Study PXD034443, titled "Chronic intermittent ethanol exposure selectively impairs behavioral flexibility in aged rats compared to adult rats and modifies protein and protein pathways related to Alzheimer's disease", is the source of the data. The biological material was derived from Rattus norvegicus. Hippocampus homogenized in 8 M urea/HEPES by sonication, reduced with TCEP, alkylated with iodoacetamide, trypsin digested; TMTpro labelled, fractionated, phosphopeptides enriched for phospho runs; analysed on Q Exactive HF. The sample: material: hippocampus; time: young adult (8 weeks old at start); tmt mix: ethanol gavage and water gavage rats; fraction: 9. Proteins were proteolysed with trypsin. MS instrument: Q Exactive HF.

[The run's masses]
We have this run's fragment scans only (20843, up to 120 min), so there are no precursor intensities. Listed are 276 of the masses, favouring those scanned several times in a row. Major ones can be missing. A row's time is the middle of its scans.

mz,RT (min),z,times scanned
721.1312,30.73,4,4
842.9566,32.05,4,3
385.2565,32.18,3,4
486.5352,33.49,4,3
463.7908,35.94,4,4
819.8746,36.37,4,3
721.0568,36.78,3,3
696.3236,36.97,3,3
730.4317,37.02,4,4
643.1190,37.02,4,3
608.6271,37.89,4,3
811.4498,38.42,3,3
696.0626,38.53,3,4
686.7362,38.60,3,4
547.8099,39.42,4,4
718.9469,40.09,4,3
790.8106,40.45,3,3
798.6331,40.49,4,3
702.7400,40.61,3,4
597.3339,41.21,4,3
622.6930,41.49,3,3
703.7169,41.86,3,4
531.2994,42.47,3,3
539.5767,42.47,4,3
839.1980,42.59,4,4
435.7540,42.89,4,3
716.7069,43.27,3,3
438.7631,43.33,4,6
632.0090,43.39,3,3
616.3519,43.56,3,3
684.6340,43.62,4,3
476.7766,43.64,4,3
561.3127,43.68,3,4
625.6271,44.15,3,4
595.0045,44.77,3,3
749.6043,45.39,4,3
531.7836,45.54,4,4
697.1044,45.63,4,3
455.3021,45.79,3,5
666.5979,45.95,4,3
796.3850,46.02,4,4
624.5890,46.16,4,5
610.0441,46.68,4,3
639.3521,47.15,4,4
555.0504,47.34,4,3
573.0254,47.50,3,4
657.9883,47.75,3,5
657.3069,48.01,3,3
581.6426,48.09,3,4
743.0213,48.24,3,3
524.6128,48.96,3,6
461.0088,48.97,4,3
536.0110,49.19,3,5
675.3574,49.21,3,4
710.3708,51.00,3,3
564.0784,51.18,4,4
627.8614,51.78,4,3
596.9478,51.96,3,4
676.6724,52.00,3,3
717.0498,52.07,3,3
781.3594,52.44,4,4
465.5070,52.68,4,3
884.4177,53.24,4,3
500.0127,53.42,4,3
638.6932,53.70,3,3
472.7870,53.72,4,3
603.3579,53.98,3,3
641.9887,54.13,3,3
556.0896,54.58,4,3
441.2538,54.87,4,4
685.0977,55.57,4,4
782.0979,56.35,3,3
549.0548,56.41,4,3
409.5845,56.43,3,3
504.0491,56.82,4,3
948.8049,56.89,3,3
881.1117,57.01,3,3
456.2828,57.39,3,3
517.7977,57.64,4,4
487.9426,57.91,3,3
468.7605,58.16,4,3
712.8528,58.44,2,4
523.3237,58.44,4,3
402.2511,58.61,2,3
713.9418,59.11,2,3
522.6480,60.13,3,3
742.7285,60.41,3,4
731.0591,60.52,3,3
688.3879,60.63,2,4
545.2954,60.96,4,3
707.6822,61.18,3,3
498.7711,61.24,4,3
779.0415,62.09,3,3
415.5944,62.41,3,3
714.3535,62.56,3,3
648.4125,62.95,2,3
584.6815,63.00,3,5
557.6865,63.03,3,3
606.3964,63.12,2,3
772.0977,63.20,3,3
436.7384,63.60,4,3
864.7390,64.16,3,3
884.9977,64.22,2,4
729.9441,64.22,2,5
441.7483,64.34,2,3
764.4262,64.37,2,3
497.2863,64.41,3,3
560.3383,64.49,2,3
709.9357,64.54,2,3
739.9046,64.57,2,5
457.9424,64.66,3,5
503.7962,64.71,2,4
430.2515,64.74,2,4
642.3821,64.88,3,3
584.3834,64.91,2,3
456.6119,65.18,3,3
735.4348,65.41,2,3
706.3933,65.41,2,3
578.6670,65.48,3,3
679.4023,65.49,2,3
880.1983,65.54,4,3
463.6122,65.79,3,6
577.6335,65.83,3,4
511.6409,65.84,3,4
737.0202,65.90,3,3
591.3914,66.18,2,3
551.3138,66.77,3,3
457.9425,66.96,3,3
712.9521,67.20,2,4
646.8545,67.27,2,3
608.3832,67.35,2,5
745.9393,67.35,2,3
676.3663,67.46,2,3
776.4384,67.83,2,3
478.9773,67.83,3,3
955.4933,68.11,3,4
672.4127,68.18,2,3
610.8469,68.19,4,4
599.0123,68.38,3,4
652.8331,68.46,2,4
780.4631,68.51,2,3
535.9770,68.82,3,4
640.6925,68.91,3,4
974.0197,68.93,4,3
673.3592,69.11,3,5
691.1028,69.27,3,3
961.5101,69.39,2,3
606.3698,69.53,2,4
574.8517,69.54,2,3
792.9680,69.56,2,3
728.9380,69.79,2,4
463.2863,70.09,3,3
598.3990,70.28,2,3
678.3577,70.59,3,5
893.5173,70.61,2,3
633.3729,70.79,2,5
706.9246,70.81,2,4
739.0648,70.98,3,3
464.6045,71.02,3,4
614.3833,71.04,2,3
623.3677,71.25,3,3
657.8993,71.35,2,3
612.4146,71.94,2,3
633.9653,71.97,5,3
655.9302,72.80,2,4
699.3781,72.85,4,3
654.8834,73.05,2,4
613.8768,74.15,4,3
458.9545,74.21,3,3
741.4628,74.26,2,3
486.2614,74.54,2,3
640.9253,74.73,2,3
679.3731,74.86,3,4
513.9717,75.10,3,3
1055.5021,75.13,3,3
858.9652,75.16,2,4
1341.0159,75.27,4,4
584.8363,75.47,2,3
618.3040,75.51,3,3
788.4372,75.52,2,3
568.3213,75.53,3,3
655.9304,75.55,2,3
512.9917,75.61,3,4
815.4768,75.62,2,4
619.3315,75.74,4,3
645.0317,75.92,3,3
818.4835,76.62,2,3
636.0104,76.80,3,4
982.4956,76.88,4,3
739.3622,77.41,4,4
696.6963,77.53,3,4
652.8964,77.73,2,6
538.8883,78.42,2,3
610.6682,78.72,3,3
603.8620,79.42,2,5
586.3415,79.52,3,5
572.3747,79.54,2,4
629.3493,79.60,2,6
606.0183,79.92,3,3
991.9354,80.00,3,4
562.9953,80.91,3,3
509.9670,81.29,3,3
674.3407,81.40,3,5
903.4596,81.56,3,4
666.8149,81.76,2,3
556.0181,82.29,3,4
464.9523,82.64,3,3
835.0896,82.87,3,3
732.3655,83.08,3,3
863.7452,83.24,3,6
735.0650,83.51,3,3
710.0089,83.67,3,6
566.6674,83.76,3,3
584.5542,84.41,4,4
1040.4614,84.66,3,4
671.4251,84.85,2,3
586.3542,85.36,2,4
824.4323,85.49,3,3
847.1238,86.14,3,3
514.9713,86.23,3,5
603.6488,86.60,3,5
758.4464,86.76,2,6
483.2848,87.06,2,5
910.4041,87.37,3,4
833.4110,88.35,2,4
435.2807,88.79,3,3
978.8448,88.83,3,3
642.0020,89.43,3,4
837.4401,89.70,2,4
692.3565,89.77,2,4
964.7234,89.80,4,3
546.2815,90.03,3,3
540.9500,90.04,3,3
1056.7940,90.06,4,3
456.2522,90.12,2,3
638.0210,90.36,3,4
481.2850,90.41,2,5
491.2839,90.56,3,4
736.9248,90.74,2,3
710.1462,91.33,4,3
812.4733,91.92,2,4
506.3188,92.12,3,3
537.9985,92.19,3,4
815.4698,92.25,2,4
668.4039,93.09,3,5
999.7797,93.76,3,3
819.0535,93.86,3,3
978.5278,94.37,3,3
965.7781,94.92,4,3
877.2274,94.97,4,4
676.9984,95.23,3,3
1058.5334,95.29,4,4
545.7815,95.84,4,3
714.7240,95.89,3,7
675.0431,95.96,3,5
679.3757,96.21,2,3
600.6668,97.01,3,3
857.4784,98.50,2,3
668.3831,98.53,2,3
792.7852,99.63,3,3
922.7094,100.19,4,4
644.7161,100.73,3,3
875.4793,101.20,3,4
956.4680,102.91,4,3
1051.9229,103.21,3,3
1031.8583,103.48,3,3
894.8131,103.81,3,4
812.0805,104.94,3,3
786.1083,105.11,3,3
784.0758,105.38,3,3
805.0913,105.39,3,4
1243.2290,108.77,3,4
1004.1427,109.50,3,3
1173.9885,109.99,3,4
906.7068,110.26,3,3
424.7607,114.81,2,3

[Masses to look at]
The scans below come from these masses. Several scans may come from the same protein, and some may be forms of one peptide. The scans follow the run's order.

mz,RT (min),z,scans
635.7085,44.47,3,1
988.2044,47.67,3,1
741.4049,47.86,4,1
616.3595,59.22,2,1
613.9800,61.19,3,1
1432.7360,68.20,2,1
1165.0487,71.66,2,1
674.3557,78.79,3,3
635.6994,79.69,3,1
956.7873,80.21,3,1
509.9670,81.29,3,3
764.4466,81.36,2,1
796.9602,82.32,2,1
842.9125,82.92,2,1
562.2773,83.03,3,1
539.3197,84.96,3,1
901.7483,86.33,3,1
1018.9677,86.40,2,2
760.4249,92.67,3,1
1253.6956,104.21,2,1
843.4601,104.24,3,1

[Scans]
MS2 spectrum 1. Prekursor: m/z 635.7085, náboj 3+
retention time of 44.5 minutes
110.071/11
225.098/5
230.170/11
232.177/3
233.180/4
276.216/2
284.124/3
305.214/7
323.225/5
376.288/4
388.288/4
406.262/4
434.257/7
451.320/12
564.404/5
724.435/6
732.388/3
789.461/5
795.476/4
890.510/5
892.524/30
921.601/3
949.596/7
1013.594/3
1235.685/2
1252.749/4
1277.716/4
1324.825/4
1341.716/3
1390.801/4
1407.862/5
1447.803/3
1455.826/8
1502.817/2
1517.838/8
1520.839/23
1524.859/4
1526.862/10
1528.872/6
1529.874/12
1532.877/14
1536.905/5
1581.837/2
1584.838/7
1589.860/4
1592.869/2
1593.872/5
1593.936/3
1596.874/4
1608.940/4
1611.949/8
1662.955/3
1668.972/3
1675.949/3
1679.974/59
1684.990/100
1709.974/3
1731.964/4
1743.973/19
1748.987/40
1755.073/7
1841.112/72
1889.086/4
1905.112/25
Candidate: (+304.21)-EM(+15.99)K(+304.21)PAC(+57.02)IK(+304.21) - 0.90
Source protein: Mitochondrial Rho GTPase (Rhot1, A1L1L6)
Interpreted peaks:
451.320: y1
564.404: y2
724.435: y3
795.476: y4
892.524: y5
1324.825: y6
434.257: b1
1013.594: b3
1341.716: b6
1407.862: y7-CH4SO
949.596: b3-CH4SO
1277.716: b6-CH4SO
1390.801: b7-CH4SO
406.262: a1
1905.112: prec
305.214: cleaved tag

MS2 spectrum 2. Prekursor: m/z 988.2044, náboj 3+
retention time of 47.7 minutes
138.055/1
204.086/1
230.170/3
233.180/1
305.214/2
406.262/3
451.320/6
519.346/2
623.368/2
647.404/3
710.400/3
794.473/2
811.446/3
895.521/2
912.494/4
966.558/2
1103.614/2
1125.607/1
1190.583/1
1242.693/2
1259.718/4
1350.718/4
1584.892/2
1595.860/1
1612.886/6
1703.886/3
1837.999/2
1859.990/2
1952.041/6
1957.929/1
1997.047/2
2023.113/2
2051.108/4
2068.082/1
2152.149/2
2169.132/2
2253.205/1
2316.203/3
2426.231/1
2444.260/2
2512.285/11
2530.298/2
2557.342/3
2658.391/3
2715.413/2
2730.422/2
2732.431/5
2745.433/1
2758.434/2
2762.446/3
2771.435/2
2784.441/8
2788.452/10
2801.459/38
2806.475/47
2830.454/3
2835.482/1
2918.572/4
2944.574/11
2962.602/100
Candidate: (+304.21)-TLQFTAHRPAGQPQNVTTSGDK(+304.21) - 0.99
Source protein: ADP-ribosylation factor GTPase-activating protein 1 (Arfgap1, Q62848)
Interpreted peaks:
451.320: y1
623.368: y3
710.400: y4
811.446: y5
912.494: y6
1125.607: y8
1350.718: y10
1703.886: y14
1859.990: y15
1997.047: y16
2068.082: y17
2169.132: y18
2316.203: y19
2444.260: y20
2557.342: y21
406.262: b1
519.346: b2
647.404: b3
794.473: b4
895.521: b5
966.558: b6
1103.614: b7
1259.718: b8
1612.886: b12
1837.999: b14
1952.041: b15
2051.108: b16
2152.149: b17
2253.205: b18
2512.285: b21
2426.231: y20-H2O
1242.693: b8-NH3
1595.860: b12-NH3
1584.892: a12
2023.113: a16
2962.602: prec
305.214: cleaved tag

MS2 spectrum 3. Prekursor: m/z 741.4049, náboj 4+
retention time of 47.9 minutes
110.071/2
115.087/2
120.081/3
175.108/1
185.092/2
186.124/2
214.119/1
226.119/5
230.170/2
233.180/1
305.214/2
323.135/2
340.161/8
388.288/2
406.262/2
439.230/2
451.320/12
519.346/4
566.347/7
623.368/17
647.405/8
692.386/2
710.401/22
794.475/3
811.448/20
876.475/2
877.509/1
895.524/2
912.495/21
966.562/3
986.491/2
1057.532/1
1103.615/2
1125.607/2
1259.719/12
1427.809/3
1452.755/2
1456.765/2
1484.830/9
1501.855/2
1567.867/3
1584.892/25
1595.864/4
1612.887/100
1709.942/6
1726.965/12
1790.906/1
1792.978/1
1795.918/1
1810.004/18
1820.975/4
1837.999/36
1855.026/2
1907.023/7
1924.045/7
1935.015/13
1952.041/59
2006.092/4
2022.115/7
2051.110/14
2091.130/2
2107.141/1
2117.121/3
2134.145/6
Same neutral mass as scan 2, at another charge and at about the same time. The peaks in common include that scan's b15, b16, y1, y3, y4, y5, y6 and y8.
Candidate: (+304.21)-TLQFTAHRPAGQPQNVTTSGDK(+304.21) - 0.99
Source protein: ADP-ribosylation factor GTPase-activating protein 1 (Arfgap1, Q62848)
Interpreted peaks:
451.320: y1
566.347: y2
623.368: y3
710.401: y4
811.448: y5
912.495: y6
1125.607: y8
406.262: b1
519.346: b2
647.405: b3
794.475: b4
895.524: b5
966.562: b6
1103.615: b7
1259.719: b8
1427.809: b10
1484.830: b11
1612.887: b12
1709.942: b13
1837.999: b14
1952.041: b15
2051.110: b16
692.386: y4-H2O
877.509: b5-H2O
1595.864: b12-NH3
1820.975: b14-NH3
1935.015: b15-NH3
2134.145: b17-H2O
1584.892: a12
1810.004: a14
1924.045: a15
186.124: int. NV-CO
214.119: int. NV
226.119: int. QP
340.161: int. PQN
439.230: int. PQNV
110.071: imm. H
120.081: imm. F
305.214: cleaved tag

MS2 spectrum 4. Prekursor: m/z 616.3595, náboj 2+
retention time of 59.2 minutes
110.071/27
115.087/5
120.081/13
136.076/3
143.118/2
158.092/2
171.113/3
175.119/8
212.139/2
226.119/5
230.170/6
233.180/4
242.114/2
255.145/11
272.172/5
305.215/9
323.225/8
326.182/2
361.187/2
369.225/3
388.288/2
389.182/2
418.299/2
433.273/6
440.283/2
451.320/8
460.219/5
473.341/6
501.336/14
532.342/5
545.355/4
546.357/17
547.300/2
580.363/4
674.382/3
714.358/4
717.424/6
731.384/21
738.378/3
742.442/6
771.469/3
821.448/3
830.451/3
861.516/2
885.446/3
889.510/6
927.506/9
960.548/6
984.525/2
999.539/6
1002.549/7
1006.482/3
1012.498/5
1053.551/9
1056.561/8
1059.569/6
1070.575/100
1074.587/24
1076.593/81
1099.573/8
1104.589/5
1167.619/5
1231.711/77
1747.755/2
Candidate: (+304.21)-PVPSGFAPR - 0.99
Source protein: Protein tweety homolog 1 (Ttyh1, P0C5X8)
Interpreted peaks:
175.119: y1
272.172: y2
547.300: y5
731.384: y7
830.451: y8
501.336: b2
742.442: b5
889.510: b6
960.548: b7
158.092: y1-NH3
255.145: y2-NH3
326.182: y3-NH3
714.358: y7-NH3
473.341: a2
861.516: a6
1231.711: prec
120.081: imm. F
305.215: cleaved tag

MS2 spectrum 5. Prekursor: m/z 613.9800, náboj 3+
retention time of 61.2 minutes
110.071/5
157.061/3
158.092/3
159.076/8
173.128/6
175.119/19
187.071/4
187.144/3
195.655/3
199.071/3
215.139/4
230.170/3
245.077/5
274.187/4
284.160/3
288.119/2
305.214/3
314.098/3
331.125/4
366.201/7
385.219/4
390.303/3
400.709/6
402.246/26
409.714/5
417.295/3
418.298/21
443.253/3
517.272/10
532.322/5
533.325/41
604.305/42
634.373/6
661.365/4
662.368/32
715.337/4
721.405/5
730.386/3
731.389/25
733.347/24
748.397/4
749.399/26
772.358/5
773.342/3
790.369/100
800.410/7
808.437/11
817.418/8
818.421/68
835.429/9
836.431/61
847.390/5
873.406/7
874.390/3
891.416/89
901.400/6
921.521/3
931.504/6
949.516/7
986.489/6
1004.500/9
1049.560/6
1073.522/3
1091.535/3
Candidate: (+304.21)-IDESSLTGESDQVR - 0.99
Source protein: Plasma membrane calcium-transporting ATPase 2 (Atp2b2, P11506)
Interpreted peaks:
175.119: y1
274.187: y2
402.246: y3
517.272: y4
604.305: y5
733.347: y6
790.369: y7
891.416: y8
1004.500: y9
1091.535: y10
418.298: b1
533.325: b2
662.368: b3
749.399: b4
836.431: b5
949.516: b6
158.092: y1-NH3
385.219: y3-NH3
715.337: y6-H2O
772.358: y7-H2O
773.342: y7-NH3
873.406: y8-H2O
874.390: y8-NH3
986.489: y9-H2O
1073.522: y10-H2O
731.389: b4-H2O
818.421: b5-H2O
931.504: b6-H2O
390.303: a1
634.373: a3
721.405: a4
808.437: a5
921.521: a6
159.076: int. TG
187.071: int. GE
187.144: int. LT-CO
215.139: int. LT
245.077: int. DE
288.119: int. TGE
331.125: int. SDQ
305.214: cleaved tag

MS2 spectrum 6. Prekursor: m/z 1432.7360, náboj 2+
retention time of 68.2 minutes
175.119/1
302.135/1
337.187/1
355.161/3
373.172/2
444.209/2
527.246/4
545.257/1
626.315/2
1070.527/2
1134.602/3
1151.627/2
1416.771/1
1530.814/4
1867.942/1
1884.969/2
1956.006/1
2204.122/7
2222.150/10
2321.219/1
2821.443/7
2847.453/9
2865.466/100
Candidate: (+42.01)-SATAATVPPAAPAGEGGPPAPPPNLTSNRR - 0.90
Source protein: Vesicle-associated membrane protein 2 (Vamp2, P63045)
Interpreted peaks:
175.119: y1
1151.627: y10
1416.771: y13
1530.814: y15
1884.969: y19
1956.006: y20
302.135: b3
373.172: b4
444.209: b5
545.257: b6
1134.602: y10-NH3
1867.942: y19-NH3
2204.122: y23-NH3
355.161: b4-H2O
527.246: b6-H2O
626.315: b7-H2O
337.187: int. PPAA

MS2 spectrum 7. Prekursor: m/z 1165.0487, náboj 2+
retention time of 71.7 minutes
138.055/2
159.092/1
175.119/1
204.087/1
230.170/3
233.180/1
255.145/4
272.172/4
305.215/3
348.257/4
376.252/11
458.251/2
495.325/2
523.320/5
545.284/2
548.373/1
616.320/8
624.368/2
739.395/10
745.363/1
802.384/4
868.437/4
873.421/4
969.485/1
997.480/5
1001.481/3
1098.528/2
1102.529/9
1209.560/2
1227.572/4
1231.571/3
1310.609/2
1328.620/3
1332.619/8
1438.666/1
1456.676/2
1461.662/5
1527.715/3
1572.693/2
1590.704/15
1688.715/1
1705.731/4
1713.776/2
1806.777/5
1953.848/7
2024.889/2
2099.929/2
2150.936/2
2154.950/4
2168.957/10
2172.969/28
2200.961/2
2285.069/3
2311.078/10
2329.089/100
Candidate: (+304.21)-AFTDEETETQAGEASWPR - 0.99
Source protein: DM1 locus, WD repeat containing (Dmwd, F1M3D2)
Interpreted peaks:
175.119: y1
272.172: y2
458.251: y3
545.284: y4
616.320: y5
745.363: y6
802.384: y7
873.421: y8
1001.481: y9
1102.529: y10
1231.571: y11
1332.619: y12
1461.662: y13
1590.704: y14
1705.731: y15
1806.777: y16
1953.848: y17
376.252: b1
523.320: b2
624.368: b3
739.395: b4
868.437: b5
997.480: b6
1098.528: b7
1227.572: b8
1328.620: b9
1456.676: b10
1527.715: b11
1713.776: b13
255.145: y2-NH3
1572.693: y14-H2O
1688.715: y15-NH3
1209.560: b8-H2O
1310.609: b9-H2O
1438.666: b10-H2O
348.257: a1
495.325: a2
969.485: a6
2329.089: prec
159.092: imm. W
305.215: cleaved tag

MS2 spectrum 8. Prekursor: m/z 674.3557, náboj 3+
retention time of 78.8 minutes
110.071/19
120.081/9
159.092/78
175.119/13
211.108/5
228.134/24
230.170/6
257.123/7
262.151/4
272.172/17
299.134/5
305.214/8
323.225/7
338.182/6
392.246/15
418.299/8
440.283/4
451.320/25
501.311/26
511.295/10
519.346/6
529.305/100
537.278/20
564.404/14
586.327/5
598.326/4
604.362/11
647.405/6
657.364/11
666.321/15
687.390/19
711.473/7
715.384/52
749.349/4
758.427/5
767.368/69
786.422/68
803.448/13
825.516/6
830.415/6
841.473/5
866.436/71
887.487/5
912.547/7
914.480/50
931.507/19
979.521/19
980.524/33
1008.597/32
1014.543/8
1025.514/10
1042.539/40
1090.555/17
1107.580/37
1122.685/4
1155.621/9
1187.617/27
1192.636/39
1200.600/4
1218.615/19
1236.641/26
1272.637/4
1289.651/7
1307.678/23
Candidate: (+304.21)-SHWAQQLVTEFQSR - 0.99
Source protein: Bridge-like lipid transfer protein family member 3A (Bltp3a, A0A8I5ZTR4)
Interpreted peaks:
175.119: y1
262.151: y2
537.278: y4
666.321: y5
767.368: y6
866.436: y7
979.521: y8
1107.580: y9
392.246: b1
529.305: b2
715.384: b3
786.422: b4
914.480: b5
1042.539: b6
1155.621: b7
1090.555: y9-NH3
1218.615: y10-NH3
1289.651: y11-NH3
511.295: b2-H2O
1025.514: b6-NH3
501.311: a2
687.390: a3
758.427: a4
1014.543: a6
257.123: int. QQ
110.071: imm. H
120.081: imm. F
159.092: imm. W
305.214: cleaved tag

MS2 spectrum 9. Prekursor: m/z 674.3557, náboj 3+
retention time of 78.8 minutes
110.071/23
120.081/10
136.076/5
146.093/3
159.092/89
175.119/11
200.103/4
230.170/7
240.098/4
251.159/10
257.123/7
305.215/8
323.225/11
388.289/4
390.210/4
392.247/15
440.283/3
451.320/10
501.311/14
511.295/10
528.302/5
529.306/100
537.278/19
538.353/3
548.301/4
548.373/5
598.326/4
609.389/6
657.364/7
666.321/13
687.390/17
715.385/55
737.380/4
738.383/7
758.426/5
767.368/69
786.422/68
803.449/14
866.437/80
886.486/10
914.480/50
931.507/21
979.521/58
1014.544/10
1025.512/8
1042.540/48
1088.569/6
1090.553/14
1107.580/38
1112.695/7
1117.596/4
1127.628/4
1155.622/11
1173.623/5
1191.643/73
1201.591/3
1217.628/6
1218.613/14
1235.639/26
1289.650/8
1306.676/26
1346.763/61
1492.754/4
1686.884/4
Same precursor as scan 8 and at about the same time. Recurring here: that scan's b7, y1, y4, y5, y6, y7, y8 and y9.
Candidate: (+304.21)-SHWAQQLVTEFQSR - 0.99
Source protein: Bridge-like lipid transfer protein family member 3A (Bltp3a, A0A8I5ZTR4)
Interpreted peaks:
175.119: y1
390.210: y3
537.278: y4
666.321: y5
767.368: y6
866.437: y7
979.521: y8
1107.580: y9
1235.639: y10
1306.676: y11
1492.754: y12
392.247: b1
529.306: b2
715.385: b3
786.422: b4
914.480: b5
1042.540: b6
1155.622: b7
1090.553: y9-NH3
1217.628: y10-H2O
1218.613: y10-NH3
1289.650: y11-NH3
511.295: b2-H2O
1025.512: b6-NH3
501.311: a2
687.390: a3
758.426: a4
886.486: a5
1014.544: a6
1127.628: a7
200.103: int. AQ
257.123: int. QQ
110.071: imm. H
120.081: imm. F
159.092: imm. W
305.215: cleaved tag

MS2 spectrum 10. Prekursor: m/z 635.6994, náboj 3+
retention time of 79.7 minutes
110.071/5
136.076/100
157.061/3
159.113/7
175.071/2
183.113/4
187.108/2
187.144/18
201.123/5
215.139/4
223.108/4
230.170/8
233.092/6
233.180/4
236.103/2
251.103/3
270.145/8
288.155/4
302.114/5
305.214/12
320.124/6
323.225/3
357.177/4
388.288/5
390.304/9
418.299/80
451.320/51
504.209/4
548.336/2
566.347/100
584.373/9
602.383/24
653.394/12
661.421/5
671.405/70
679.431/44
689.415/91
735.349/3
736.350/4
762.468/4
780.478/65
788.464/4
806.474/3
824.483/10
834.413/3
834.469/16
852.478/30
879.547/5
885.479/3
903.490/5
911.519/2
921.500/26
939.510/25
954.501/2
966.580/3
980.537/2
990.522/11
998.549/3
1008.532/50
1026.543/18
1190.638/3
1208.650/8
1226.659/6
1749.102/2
Candidate: (+304.21)-LPSSYSSVTLDK(+304.21) - 0.99
Source protein: Rho GTPase activating protein 32 (Arhgap32, A0ABK0LN08)
Interpreted peaks:
451.320: y1
566.347: y2
679.431: y3
780.478: y4
879.547: y5
966.580: y6
418.299: b1
602.383: b3
689.415: b4
852.478: b5
939.510: b6
1026.543: b7
1226.659: b9
548.336: y2-H2O
661.421: y3-H2O
762.468: y4-H2O
584.373: b3-H2O
671.405: b4-H2O
834.469: b5-H2O
921.500: b6-H2O
1008.532: b7-H2O
1208.650: b9-H2O
390.304: a1
824.483: a5
911.519: a6
998.549: a7
157.061: int. SS-H2O
159.113: int. SV-CO
175.071: int. SS
183.113: int. VT-H2O
187.108: int. SV
187.144: int. TL-CO
201.123: int. VT
215.139: int. TL
223.108: int. SY-CO
233.092: int. SY-H2O
251.103: int. SY
270.145: int. SVT-H2O
288.155: int. SVT
136.076: imm. Y
305.214: cleaved tag

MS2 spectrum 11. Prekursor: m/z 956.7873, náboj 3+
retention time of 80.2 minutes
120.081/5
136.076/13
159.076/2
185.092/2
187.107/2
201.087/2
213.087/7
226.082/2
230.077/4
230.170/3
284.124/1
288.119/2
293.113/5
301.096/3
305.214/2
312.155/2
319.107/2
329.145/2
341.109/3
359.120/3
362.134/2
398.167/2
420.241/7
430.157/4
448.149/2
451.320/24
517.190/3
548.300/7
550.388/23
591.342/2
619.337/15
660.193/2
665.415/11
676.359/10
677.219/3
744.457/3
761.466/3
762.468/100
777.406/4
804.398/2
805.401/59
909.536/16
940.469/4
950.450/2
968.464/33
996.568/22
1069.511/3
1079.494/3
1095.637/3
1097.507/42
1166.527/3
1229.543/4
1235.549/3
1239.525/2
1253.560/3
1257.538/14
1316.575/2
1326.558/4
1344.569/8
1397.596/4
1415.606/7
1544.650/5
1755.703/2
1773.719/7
Candidate: (+304.21)-DQAGEYEC(+57.02)SAENDVSFPDVK(+304.21) - 0.99
Source protein: Neuronal growth regulator 1 (Negr1, Q9Z0J8)
Interpreted peaks:
451.320: y1
550.388: y2
665.415: y3
762.468: y4
909.536: y5
996.568: y6
1095.637: y7
420.241: b1
548.300: b2
619.337: b3
676.359: b4
805.401: b5
968.464: b6
1097.507: b7
1257.538: b8
1344.569: b9
1415.606: b10
1544.650: b11
1773.719: b13
744.457: y4-H2O
950.450: b6-H2O
1079.494: b7-H2O
1239.525: b8-H2O
1326.558: b9-H2O
1397.596: b10-H2O
1755.703: b13-H2O
591.342: a3
777.406: a5
940.469: a6
1069.511: a7
1229.543: a8
1316.575: a9
159.076: int. SA
185.092: int. PD-CO
187.107: int. VS
201.087: int. AE
213.087: int. PD
230.077: int. ND
288.119: int. SAE
293.113: int. EY
301.096: int. C(+57.02)SA-H2O
312.155: int. PDV
319.107: int. C(+57.02)SA
329.145: int. NDV
341.109: int. END-H2O
359.120: int. END
430.157: int. AEND
448.149: int. EC(+57.02)SA
120.081: imm. F
136.076: imm. Y
305.214: cleaved tag

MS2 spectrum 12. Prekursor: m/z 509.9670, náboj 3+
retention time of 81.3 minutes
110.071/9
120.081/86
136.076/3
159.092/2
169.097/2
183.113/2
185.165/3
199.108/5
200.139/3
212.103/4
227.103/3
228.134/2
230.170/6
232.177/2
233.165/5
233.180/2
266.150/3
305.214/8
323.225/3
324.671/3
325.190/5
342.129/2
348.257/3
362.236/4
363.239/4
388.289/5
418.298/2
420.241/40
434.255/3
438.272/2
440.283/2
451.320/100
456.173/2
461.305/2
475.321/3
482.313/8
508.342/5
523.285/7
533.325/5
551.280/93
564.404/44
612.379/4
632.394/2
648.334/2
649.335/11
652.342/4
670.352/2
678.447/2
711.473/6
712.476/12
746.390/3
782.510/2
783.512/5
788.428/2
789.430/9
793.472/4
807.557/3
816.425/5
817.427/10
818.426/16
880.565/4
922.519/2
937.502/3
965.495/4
Candidate: (+304.21)-DMPPAFIK(+304.21) as its M+1 isotope - 0.85
Source protein: Vinculin (Vcl, P85972)
Interpreted peaks:
451.320: y1
564.404: y2
711.473: y3
782.510: y4
440.283: y5^2
420.241: b1
551.280: b2
648.334: b3
816.425: b5
523.285: a2
788.428: a5
169.097: int. PA
266.150: int. PPA
120.081: imm. F
305.214: cleaved tag
649.335: b3 iso1
712.476: y3 iso1
783.512: y4 iso1
789.430: a5 iso1
817.427: b5 iso1

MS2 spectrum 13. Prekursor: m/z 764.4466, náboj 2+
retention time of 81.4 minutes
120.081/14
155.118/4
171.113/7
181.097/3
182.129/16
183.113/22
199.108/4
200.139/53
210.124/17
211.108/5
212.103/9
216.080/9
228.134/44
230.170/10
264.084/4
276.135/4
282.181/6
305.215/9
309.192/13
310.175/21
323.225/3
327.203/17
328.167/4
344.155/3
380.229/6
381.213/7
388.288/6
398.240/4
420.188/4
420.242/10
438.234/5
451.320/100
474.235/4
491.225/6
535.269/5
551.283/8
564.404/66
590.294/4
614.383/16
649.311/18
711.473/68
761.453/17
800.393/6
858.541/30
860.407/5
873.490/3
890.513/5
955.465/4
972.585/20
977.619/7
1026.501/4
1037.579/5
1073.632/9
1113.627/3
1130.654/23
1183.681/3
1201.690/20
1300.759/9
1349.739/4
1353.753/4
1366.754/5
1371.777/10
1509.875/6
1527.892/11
Candidate: QVVAGTNFFIK(+304.21) - 0.99
Source protein: Cystatin-B (Cstb, P01041)
Interpreted peaks:
451.320: y1
564.404: y2
711.473: y3
858.541: y4
972.585: y5
1073.632: y6
1130.654: y7
1201.690: y8
1300.759: y9
228.134: b2
327.203: b3
398.240: b4
1113.627: y7-NH3
1183.681: y8-H2O
210.124: b2-H2O
211.108: b2-NH3
309.192: b3-H2O
310.175: b3-NH3
380.229: b4-H2O
381.213: b4-NH3
438.234: b5-NH3
800.393: b8-NH3
200.139: a2
1527.892: prec
171.113: int. VA
344.155: int. AGTN
420.188: int. GTNF
120.081: imm. F
305.215: cleaved tag

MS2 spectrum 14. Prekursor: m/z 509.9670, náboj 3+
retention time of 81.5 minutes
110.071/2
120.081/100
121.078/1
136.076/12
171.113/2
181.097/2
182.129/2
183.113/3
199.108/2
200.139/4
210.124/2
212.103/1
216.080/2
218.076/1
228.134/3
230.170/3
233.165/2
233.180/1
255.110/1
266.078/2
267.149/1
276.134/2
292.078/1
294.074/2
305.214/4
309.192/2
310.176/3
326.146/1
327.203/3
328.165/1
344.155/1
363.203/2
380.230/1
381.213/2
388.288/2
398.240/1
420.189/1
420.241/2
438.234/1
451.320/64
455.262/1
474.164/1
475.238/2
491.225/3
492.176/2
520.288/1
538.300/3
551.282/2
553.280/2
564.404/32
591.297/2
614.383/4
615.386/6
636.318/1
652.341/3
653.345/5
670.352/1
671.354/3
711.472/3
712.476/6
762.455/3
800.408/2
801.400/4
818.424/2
The same neutral mass as scan 13, in a different charge state and at about the same time. The peaks in common include that scan's b2, b3, b4, y1, y2 and y3.
Candidate: QVVAGTNFFIK(+304.21) - 0.99
Source protein: Cystatin-B (Cstb, P01041)
Interpreted peaks:
451.320: y1
564.404: y2
711.472: y3
228.134: b2
327.203: b3
398.240: b4
455.262: b5
670.352: b7
210.124: b2-H2O
309.192: b3-H2O
310.176: b3-NH3
380.230: b4-H2O
381.213: b4-NH3
438.234: b5-NH3
538.300: b6-H2O
652.341: b7-H2O
200.139: a2
171.113: int. VA
344.155: int. AGTN
420.189: int. GTNF
120.081: imm. F
305.214: cleaved tag

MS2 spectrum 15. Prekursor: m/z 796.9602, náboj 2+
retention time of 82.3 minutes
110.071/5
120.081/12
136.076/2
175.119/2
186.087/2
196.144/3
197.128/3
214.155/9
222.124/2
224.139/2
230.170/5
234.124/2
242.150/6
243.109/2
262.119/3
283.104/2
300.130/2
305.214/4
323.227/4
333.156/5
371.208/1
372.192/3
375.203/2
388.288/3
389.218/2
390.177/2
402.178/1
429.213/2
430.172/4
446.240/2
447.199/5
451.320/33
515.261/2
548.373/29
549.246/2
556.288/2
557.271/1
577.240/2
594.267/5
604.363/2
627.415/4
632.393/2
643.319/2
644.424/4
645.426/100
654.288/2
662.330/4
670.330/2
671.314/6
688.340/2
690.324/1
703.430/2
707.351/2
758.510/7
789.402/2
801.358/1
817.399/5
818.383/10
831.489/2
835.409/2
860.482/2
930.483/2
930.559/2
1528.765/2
Candidate: QIFGQNFIPPK(+304.21) - 0.99
Source protein: Plasma membrane calcium-transporting ATPase 2 (Atp2b2, P11506)
Interpreted peaks:
451.320: y1
548.373: y2
645.426: y3
758.510: y4
242.150: b2
389.218: b3
446.240: b4
688.340: b6
835.409: b7
627.415: y3-H2O
224.139: b2-H2O
371.208: b3-H2O
372.192: b3-NH3
429.213: b4-NH3
556.288: b5-H2O
557.271: b5-NH3
670.330: b6-H2O
671.314: b6-NH3
817.399: b7-H2O
818.383: b7-NH3
930.483: b8-H2O
214.155: a2
186.087: int. GQ
234.124: int. NF-CO
243.109: int. QN
262.119: int. NF
300.130: int. GQN
333.156: int. FGQ
375.203: int. NFI
390.177: int. QNF
447.199: int. FGQN
120.081: imm. F
305.214: cleaved tag

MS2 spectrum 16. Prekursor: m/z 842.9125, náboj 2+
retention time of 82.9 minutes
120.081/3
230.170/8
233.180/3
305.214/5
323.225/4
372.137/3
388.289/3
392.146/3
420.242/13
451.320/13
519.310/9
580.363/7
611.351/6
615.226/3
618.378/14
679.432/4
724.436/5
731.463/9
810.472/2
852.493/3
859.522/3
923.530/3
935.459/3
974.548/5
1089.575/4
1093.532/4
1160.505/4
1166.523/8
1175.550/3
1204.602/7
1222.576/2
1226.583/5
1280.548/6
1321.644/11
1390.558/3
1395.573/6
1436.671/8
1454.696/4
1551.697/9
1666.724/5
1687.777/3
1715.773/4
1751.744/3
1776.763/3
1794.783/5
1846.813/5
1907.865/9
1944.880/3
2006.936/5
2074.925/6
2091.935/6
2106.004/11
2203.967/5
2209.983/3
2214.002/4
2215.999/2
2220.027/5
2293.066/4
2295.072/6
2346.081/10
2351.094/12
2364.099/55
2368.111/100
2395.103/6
Candidate: (+42.01)-AEEQDFAQLC(+57.02)K(+304.21) - 0.90
Source protein: Kelch-like protein 22 (Klhl22, D3ZZC3)
Interpreted peaks:
451.320: y1
611.351: y2
724.436: y3
852.493: y4
923.530: y5
372.137: b3
615.226: b5
120.081: imm. F
305.214: cleaved tag

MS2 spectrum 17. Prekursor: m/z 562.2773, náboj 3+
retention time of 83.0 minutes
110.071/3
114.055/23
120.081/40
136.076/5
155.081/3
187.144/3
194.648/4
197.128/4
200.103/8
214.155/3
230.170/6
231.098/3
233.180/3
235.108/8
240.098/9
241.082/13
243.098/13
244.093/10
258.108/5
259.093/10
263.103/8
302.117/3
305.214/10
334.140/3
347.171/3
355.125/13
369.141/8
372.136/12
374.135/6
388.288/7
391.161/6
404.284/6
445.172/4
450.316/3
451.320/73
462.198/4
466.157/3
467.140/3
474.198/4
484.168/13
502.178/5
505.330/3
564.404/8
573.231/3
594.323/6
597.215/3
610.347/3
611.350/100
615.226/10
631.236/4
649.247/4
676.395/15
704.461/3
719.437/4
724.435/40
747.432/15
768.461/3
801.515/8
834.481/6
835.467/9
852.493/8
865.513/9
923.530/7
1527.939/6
Same neutral mass as scan 16, at another charge and at about the same time. Recurring here: scan 16's b3, b5, y1, y2, y3, y4 and y5.
Candidate: (+42.01)-AEEQDFAQLC(+57.02)K(+304.21) - 0.99
Source protein: Kelch-like protein 22 (Klhl22, D3ZZC3)
Interpreted peaks:
451.320: y1
611.350: y2
724.435: y3
852.493: y4
923.530: y5
114.055: b1
243.098: b2
372.136: b3
615.226: b5
594.323: y2-NH3
834.481: y4-H2O
835.467: y4-NH3
597.215: b5-H2O
200.103: int. AQ
231.098: int. EE-CO
235.108: int. DF-CO
240.098: int. EQ-H2O
241.082: int. EE-H2O
244.093: int. QD
258.108: int. EQ
259.093: int. EE
263.103: int. DF
334.140: int. DFA
347.171: int. FAQ
391.161: int. QDF
462.198: int. QDFA
502.178: int. EEQD
120.081: imm. F
305.214: cleaved tag

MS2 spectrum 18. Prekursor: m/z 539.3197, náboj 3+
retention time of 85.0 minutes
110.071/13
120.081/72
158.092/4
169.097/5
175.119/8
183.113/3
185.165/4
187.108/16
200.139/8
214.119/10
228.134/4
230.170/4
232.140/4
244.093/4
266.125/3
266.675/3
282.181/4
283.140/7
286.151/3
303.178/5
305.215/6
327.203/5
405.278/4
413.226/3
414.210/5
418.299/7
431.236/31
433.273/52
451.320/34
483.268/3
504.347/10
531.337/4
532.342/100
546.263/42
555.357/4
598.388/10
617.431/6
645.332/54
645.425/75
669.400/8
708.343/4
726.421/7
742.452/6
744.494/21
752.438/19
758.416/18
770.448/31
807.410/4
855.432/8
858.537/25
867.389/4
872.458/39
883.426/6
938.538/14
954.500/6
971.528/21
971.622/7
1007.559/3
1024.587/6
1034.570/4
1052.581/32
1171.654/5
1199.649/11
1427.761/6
Candidate: (+304.21)-QVIVNLVDQAGR - 0.99
Source protein: Inositol polyphosphate-5-phosphatase F (Inpp5f, A0A8I5ZLP4)
Interpreted peaks:
175.119: y1
232.140: y2
303.178: y3
431.236: y4
546.263: y5
645.332: y6
758.416: y7
872.458: y8
971.528: y9
433.273: b1
532.342: b2
645.425: b3
744.494: b4
858.537: b5
971.622: b6
158.092: y1-NH3
286.151: y3-NH3
413.226: y4-H2O
414.210: y4-NH3
855.432: y8-NH3
954.500: y9-NH3
405.278: a1
504.347: a2
617.431: a3
200.139: int. NL-CO
214.119: int. VN
228.134: int. NL
244.093: int. DQ
327.203: int. IVN
305.215: cleaved tag

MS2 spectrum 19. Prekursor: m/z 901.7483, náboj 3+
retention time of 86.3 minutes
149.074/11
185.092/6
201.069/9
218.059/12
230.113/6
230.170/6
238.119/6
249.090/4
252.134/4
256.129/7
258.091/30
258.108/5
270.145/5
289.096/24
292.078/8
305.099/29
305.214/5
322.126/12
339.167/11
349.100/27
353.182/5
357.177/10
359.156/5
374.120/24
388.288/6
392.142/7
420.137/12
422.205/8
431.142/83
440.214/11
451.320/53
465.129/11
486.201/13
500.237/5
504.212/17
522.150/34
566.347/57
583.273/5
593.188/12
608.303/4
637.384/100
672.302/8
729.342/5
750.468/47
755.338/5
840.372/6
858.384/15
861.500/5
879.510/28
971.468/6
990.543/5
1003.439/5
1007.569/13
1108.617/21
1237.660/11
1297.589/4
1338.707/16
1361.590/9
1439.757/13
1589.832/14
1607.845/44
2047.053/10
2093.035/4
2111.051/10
Candidate: (+42.01)-MMC(+57.02)GAPSATM(+15.99)PATTETQEIADK(+304.21) - 0.99
Source protein: Cystatin-B (Cstb, P01041)
Interpreted peaks:
451.320: y1
566.347: y2
637.384: y3
750.468: y4
879.510: y5
1007.569: y6
1108.617: y7
1237.660: y8
1338.707: y9
1439.757: y10
1607.845: y12
2111.051: y17
305.099: b2
465.129: b3
522.150: b4
593.188: b5
861.500: y5-H2O
990.543: y6-NH3
1589.832: y12-H2O
2047.053: y17-CH4SO
2093.035: y17-H2O
185.092: int. PS
218.059: int. C(+57.02)G
230.113: int. TQ
238.119: int. APS-H2O
249.090: int. TM(+15.99)
252.134: int. PAT-H2O
256.129: int. APS
258.108: int. QE
270.145: int. PAT
289.096: int. C(+57.02)GA
292.078: int. MC(+57.02)
349.100: int. MC(+57.02)G
357.177: int. PSAT
359.156: int. ETQ
420.137: int. MC(+57.02)GA
500.237: int. PATTE
504.212: int. PSATM(+15.99)
305.214: cleaved tag

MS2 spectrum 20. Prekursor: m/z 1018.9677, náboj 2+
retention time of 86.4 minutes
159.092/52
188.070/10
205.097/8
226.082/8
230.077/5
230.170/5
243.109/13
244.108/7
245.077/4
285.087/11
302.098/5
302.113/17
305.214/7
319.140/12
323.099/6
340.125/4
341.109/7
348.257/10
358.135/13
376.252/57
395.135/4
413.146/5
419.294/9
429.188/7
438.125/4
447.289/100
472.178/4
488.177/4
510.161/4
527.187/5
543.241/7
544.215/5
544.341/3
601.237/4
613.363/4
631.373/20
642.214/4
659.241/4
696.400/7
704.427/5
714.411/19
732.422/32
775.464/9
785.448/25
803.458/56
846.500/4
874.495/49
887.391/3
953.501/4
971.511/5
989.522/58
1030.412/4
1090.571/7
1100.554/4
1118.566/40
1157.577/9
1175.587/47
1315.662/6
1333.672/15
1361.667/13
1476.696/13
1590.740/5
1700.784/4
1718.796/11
Candidate: (+304.21)-AAPSTAADEGWDNQNW - 0.99
Source protein: ADP-ribosylation factor GTPase-activating protein 1 (Arfgap1, Q62848)
Interpreted peaks:
205.097: y1
319.140: y2
376.252: b1
447.289: b2
544.341: b3
631.373: b4
732.422: b5
803.458: b6
874.495: b7
989.522: b8
1118.566: b9
1175.587: b10
1361.667: b11
1476.696: b12
1590.740: b13
1718.796: b14
302.113: y2-NH3
429.188: y3-H2O
544.215: y4-NH3
659.241: y5-NH3
613.363: b4-H2O
714.411: b5-H2O
785.448: b6-H2O
971.511: b8-H2O
1100.554: b9-H2O
1157.577: b10-H2O
1700.784: b14-H2O
348.257: a1
419.294: a2
704.427: a5
775.464: a6
846.500: a7
1090.571: a9
1333.672: a11
230.077: int. DN
243.109: int. NQ
244.108: int. GW
245.077: int. DE
302.098: int. DEG
358.135: int. DNQ
472.178: int. DNQN
488.177: int. DEGW
543.241: int. PSTAAD
159.092: imm. W
305.214: cleaved tag

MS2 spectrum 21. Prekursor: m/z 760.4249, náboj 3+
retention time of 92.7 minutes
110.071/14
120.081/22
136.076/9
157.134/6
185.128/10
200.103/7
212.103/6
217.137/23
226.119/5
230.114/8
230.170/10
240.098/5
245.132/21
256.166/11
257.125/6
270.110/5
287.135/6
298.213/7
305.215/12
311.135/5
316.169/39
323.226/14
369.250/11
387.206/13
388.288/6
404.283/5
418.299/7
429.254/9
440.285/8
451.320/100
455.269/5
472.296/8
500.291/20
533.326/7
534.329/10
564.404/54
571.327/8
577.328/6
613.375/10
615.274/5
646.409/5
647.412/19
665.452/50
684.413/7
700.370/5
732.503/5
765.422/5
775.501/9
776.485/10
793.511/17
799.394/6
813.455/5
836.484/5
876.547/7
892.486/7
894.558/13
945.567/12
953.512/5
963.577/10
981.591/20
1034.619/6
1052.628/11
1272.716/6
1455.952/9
Candidate: MLALALAESAQQASTQTLK(+304.21) - 0.99
Source protein: Rho GTPase activating protein 32 (Arhgap32, A0ABK0LN08)
Interpreted peaks:
451.320: y1
564.404: y2
665.452: y3
793.511: y4
894.558: y5
981.591: y6
1052.628: y7
245.132: b2
316.169: b3
429.254: b4
500.291: b5
613.375: b6
684.413: b7
813.455: b8
775.501: y4-H2O
776.485: y4-NH3
876.547: y5-H2O
963.577: y6-H2O
1034.619: y7-H2O
953.512: b10-H2O
217.137: a2
472.296: a5
157.134: int. LA-CO
185.128: int. LA
200.103: int. AQ
212.103: int. TQ-H2O
230.114: int. TQ
256.166: int. ALA
257.125: int. QQ
287.135: int. SAQ
298.213: int. LAL
369.250: int. LALA
305.215: cleaved tag

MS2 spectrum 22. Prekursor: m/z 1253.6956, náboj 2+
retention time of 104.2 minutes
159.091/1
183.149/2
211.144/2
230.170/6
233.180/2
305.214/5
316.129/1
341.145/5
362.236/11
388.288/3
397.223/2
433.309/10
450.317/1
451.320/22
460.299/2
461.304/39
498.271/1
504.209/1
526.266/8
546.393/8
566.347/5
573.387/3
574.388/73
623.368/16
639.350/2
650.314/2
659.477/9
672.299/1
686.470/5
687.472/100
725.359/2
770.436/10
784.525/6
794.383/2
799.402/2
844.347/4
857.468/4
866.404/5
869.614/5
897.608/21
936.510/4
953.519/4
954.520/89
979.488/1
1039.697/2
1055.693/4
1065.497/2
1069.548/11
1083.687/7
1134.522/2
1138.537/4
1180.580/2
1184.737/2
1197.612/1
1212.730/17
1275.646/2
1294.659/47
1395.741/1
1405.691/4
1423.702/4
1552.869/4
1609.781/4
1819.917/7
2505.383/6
Candidate: (+304.21)-GVILPIWEPQDPSFGDK(+304.21) - 0.99
Source protein: Sodium/calcium exchanger 1 (Slc8a1, Q01728)
Interpreted peaks:
451.320: y1
566.347: y2
623.368: y3
770.436: y4
857.468: y5
954.520: y6
1069.548: y7
1197.612: y8
1294.659: y9
1423.702: y10
1609.781: y11
1819.917: y13
362.236: b1
461.304: b2
574.388: b3
687.472: b4
784.525: b5
897.608: b6
1083.687: b7
1212.730: b8
1552.869: b11
936.510: y6-H2O
1180.580: y8-NH3
1405.691: y10-H2O
433.309: a2
546.393: a3
659.477: a4
869.614: a6
1055.693: a7
1184.737: a8
183.149: int. LP-CO
211.144: int. LP
316.129: int. WE
341.145: int. PQD
397.223: int. PIW
504.209: int. PSFGD
526.266: int. PIWE
672.299: int. PQDPSF
159.091: imm. W
305.214: cleaved tag

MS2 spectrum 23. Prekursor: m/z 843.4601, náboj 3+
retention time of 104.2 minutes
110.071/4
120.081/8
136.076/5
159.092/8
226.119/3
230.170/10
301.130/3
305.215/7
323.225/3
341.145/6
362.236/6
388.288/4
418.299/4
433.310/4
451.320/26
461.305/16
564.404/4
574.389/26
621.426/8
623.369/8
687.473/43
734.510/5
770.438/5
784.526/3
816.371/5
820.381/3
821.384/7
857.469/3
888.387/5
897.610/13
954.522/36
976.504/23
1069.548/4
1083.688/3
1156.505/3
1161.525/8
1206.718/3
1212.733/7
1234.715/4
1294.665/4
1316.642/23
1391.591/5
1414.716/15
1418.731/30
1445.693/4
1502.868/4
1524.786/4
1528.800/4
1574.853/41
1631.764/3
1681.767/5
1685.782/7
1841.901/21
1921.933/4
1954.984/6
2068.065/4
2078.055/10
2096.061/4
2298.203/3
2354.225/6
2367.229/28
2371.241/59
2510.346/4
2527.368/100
Relative to scan 22, the neutral mass is about 21.98 Da heavier. Recurring here: that scan's b7, y1, y3, y4, y5, y6, y7 and y9. Moved by the same mass: that scan's b8 to 1234.715, b11 to 1574.853, y10 to 1445.693, y11 to 1631.764, y13 to 1841.901.
Candidate: (+304.21)-GVILPIWEPQDPSFGDK(+304.21) + a sodium ion in place of a proton (+21.982 Da) (site open) - 0.90
Source protein: Sodium/calcium exchanger 1 (Slc8a1, Q01728)
Interpreted peaks:
451.320: y1
623.369: y3
770.438: y4
857.469: y5
954.522: y6
1069.548: y7
1294.665: y9
1445.693: y10
1631.764: y11
1841.901: y13
1954.984: y14
2068.065: y15
362.236: b1
461.305: b2
574.389: b3
687.473: b4
784.526: b5
897.610: b6
1083.688: b7
1234.715: b8
1574.853: b11
2078.055: b16
433.310: a2
1206.718: a8
226.119: int. PQ
341.145: int. PQD
120.081: imm. F
159.092: imm. W
305.215: cleaved tag

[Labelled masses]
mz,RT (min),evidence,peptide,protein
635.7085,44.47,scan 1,(+304.21)-EM(+15.99)K(+304.21)PAC(+57.02)IK(+304.21),Rhot1
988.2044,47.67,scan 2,(+304.21)-TLQFTAHRPAGQPQNVTTSGDK(+304.21),Arfgap1
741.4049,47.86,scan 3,(+304.21)-TLQFTAHRPAGQPQNVTTSGDK(+304.21),Arfgap1
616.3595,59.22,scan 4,(+304.21)-PVPSGFAPR,Ttyh1
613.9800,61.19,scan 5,(+304.21)-IDESSLTGESDQVR,Atp2b2
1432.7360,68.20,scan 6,(+42.01)-SATAATVPPAAPAGEGGPPAPPPNLTSNRR,Vamp2
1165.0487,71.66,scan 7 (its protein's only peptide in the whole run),(+304.21)-AFTDEETETQAGEASWPR,Dmwd (rests on one peptide)
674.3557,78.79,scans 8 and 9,(+304.21)-SHWAQQLVTEFQSR,Bltp3a
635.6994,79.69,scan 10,(+304.21)-LPSSYSSVTLDK(+304.21),Arhgap32
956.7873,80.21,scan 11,(+304.21)-DQAGEYEC(+57.02)SAENDVSFPDVK(+304.21),Negr1
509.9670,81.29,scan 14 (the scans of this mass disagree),QVVAGTNFFIK(+304.21),Cstb
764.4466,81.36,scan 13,QVVAGTNFFIK(+304.21),Cstb
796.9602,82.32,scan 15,QIFGQNFIPPK(+304.21),Atp2b2
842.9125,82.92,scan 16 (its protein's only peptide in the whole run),(+42.01)-AEEQDFAQLC(+57.02)K(+304.21),Klhl22 (rests on one peptide)
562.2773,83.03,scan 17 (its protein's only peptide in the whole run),(+42.01)-AEEQDFAQLC(+57.02)K(+304.21),Klhl22 (rests on one peptide)
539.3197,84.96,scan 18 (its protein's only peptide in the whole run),(+304.21)-QVIVNLVDQAGR,Inpp5f (rests on one peptide)
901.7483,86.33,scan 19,(+42.01)-MMC(+57.02)GAPSATM(+15.99)PATTETQEIADK(+304.21),Cstb
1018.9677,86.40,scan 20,(+304.21)-AAPSTAADEGWDNQNW,Arfgap1
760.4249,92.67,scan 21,MLALALAESAQQASTQTLK(+304.21),Arhgap32
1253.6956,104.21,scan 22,(+304.21)-GVILPIWEPQDPSFGDK(+304.21),Slc8a1
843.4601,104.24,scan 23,"(+304.21)-GVILPIWEPQDPSFGDK(+304.21) plus a sodium ion in place of a proton (+21.982 Da), site not determined",Slc8a1

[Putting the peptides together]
- Scans 2, 3 and 20: 2 peptides of ADP-ribosylation factor GTPase-activating protein 1 (Arfgap1, Q62848). These scans cover residues 141-162 and 400-415 of its 415 residues.
- Scans 5 and 15: 2 peptides of Plasma membrane calcium-transporting ATPase 2 (Atp2b2, P11506). These scans cover residues 80-90 and 236-249 of its 1243 residues.
- Scans 10 and 21: 2 peptides of Rho GTPase activating protein 32 (Arhgap32, A0ABK0LN08). These scans cover residues 1067-1085 and 1109-1120 of its 2112 residues.
- Scans 13, 14 and 19: 2 peptides of Cystatin-B (Cstb, P01041). These scans cover residues 1-22 and 46-56 of its 98 residues.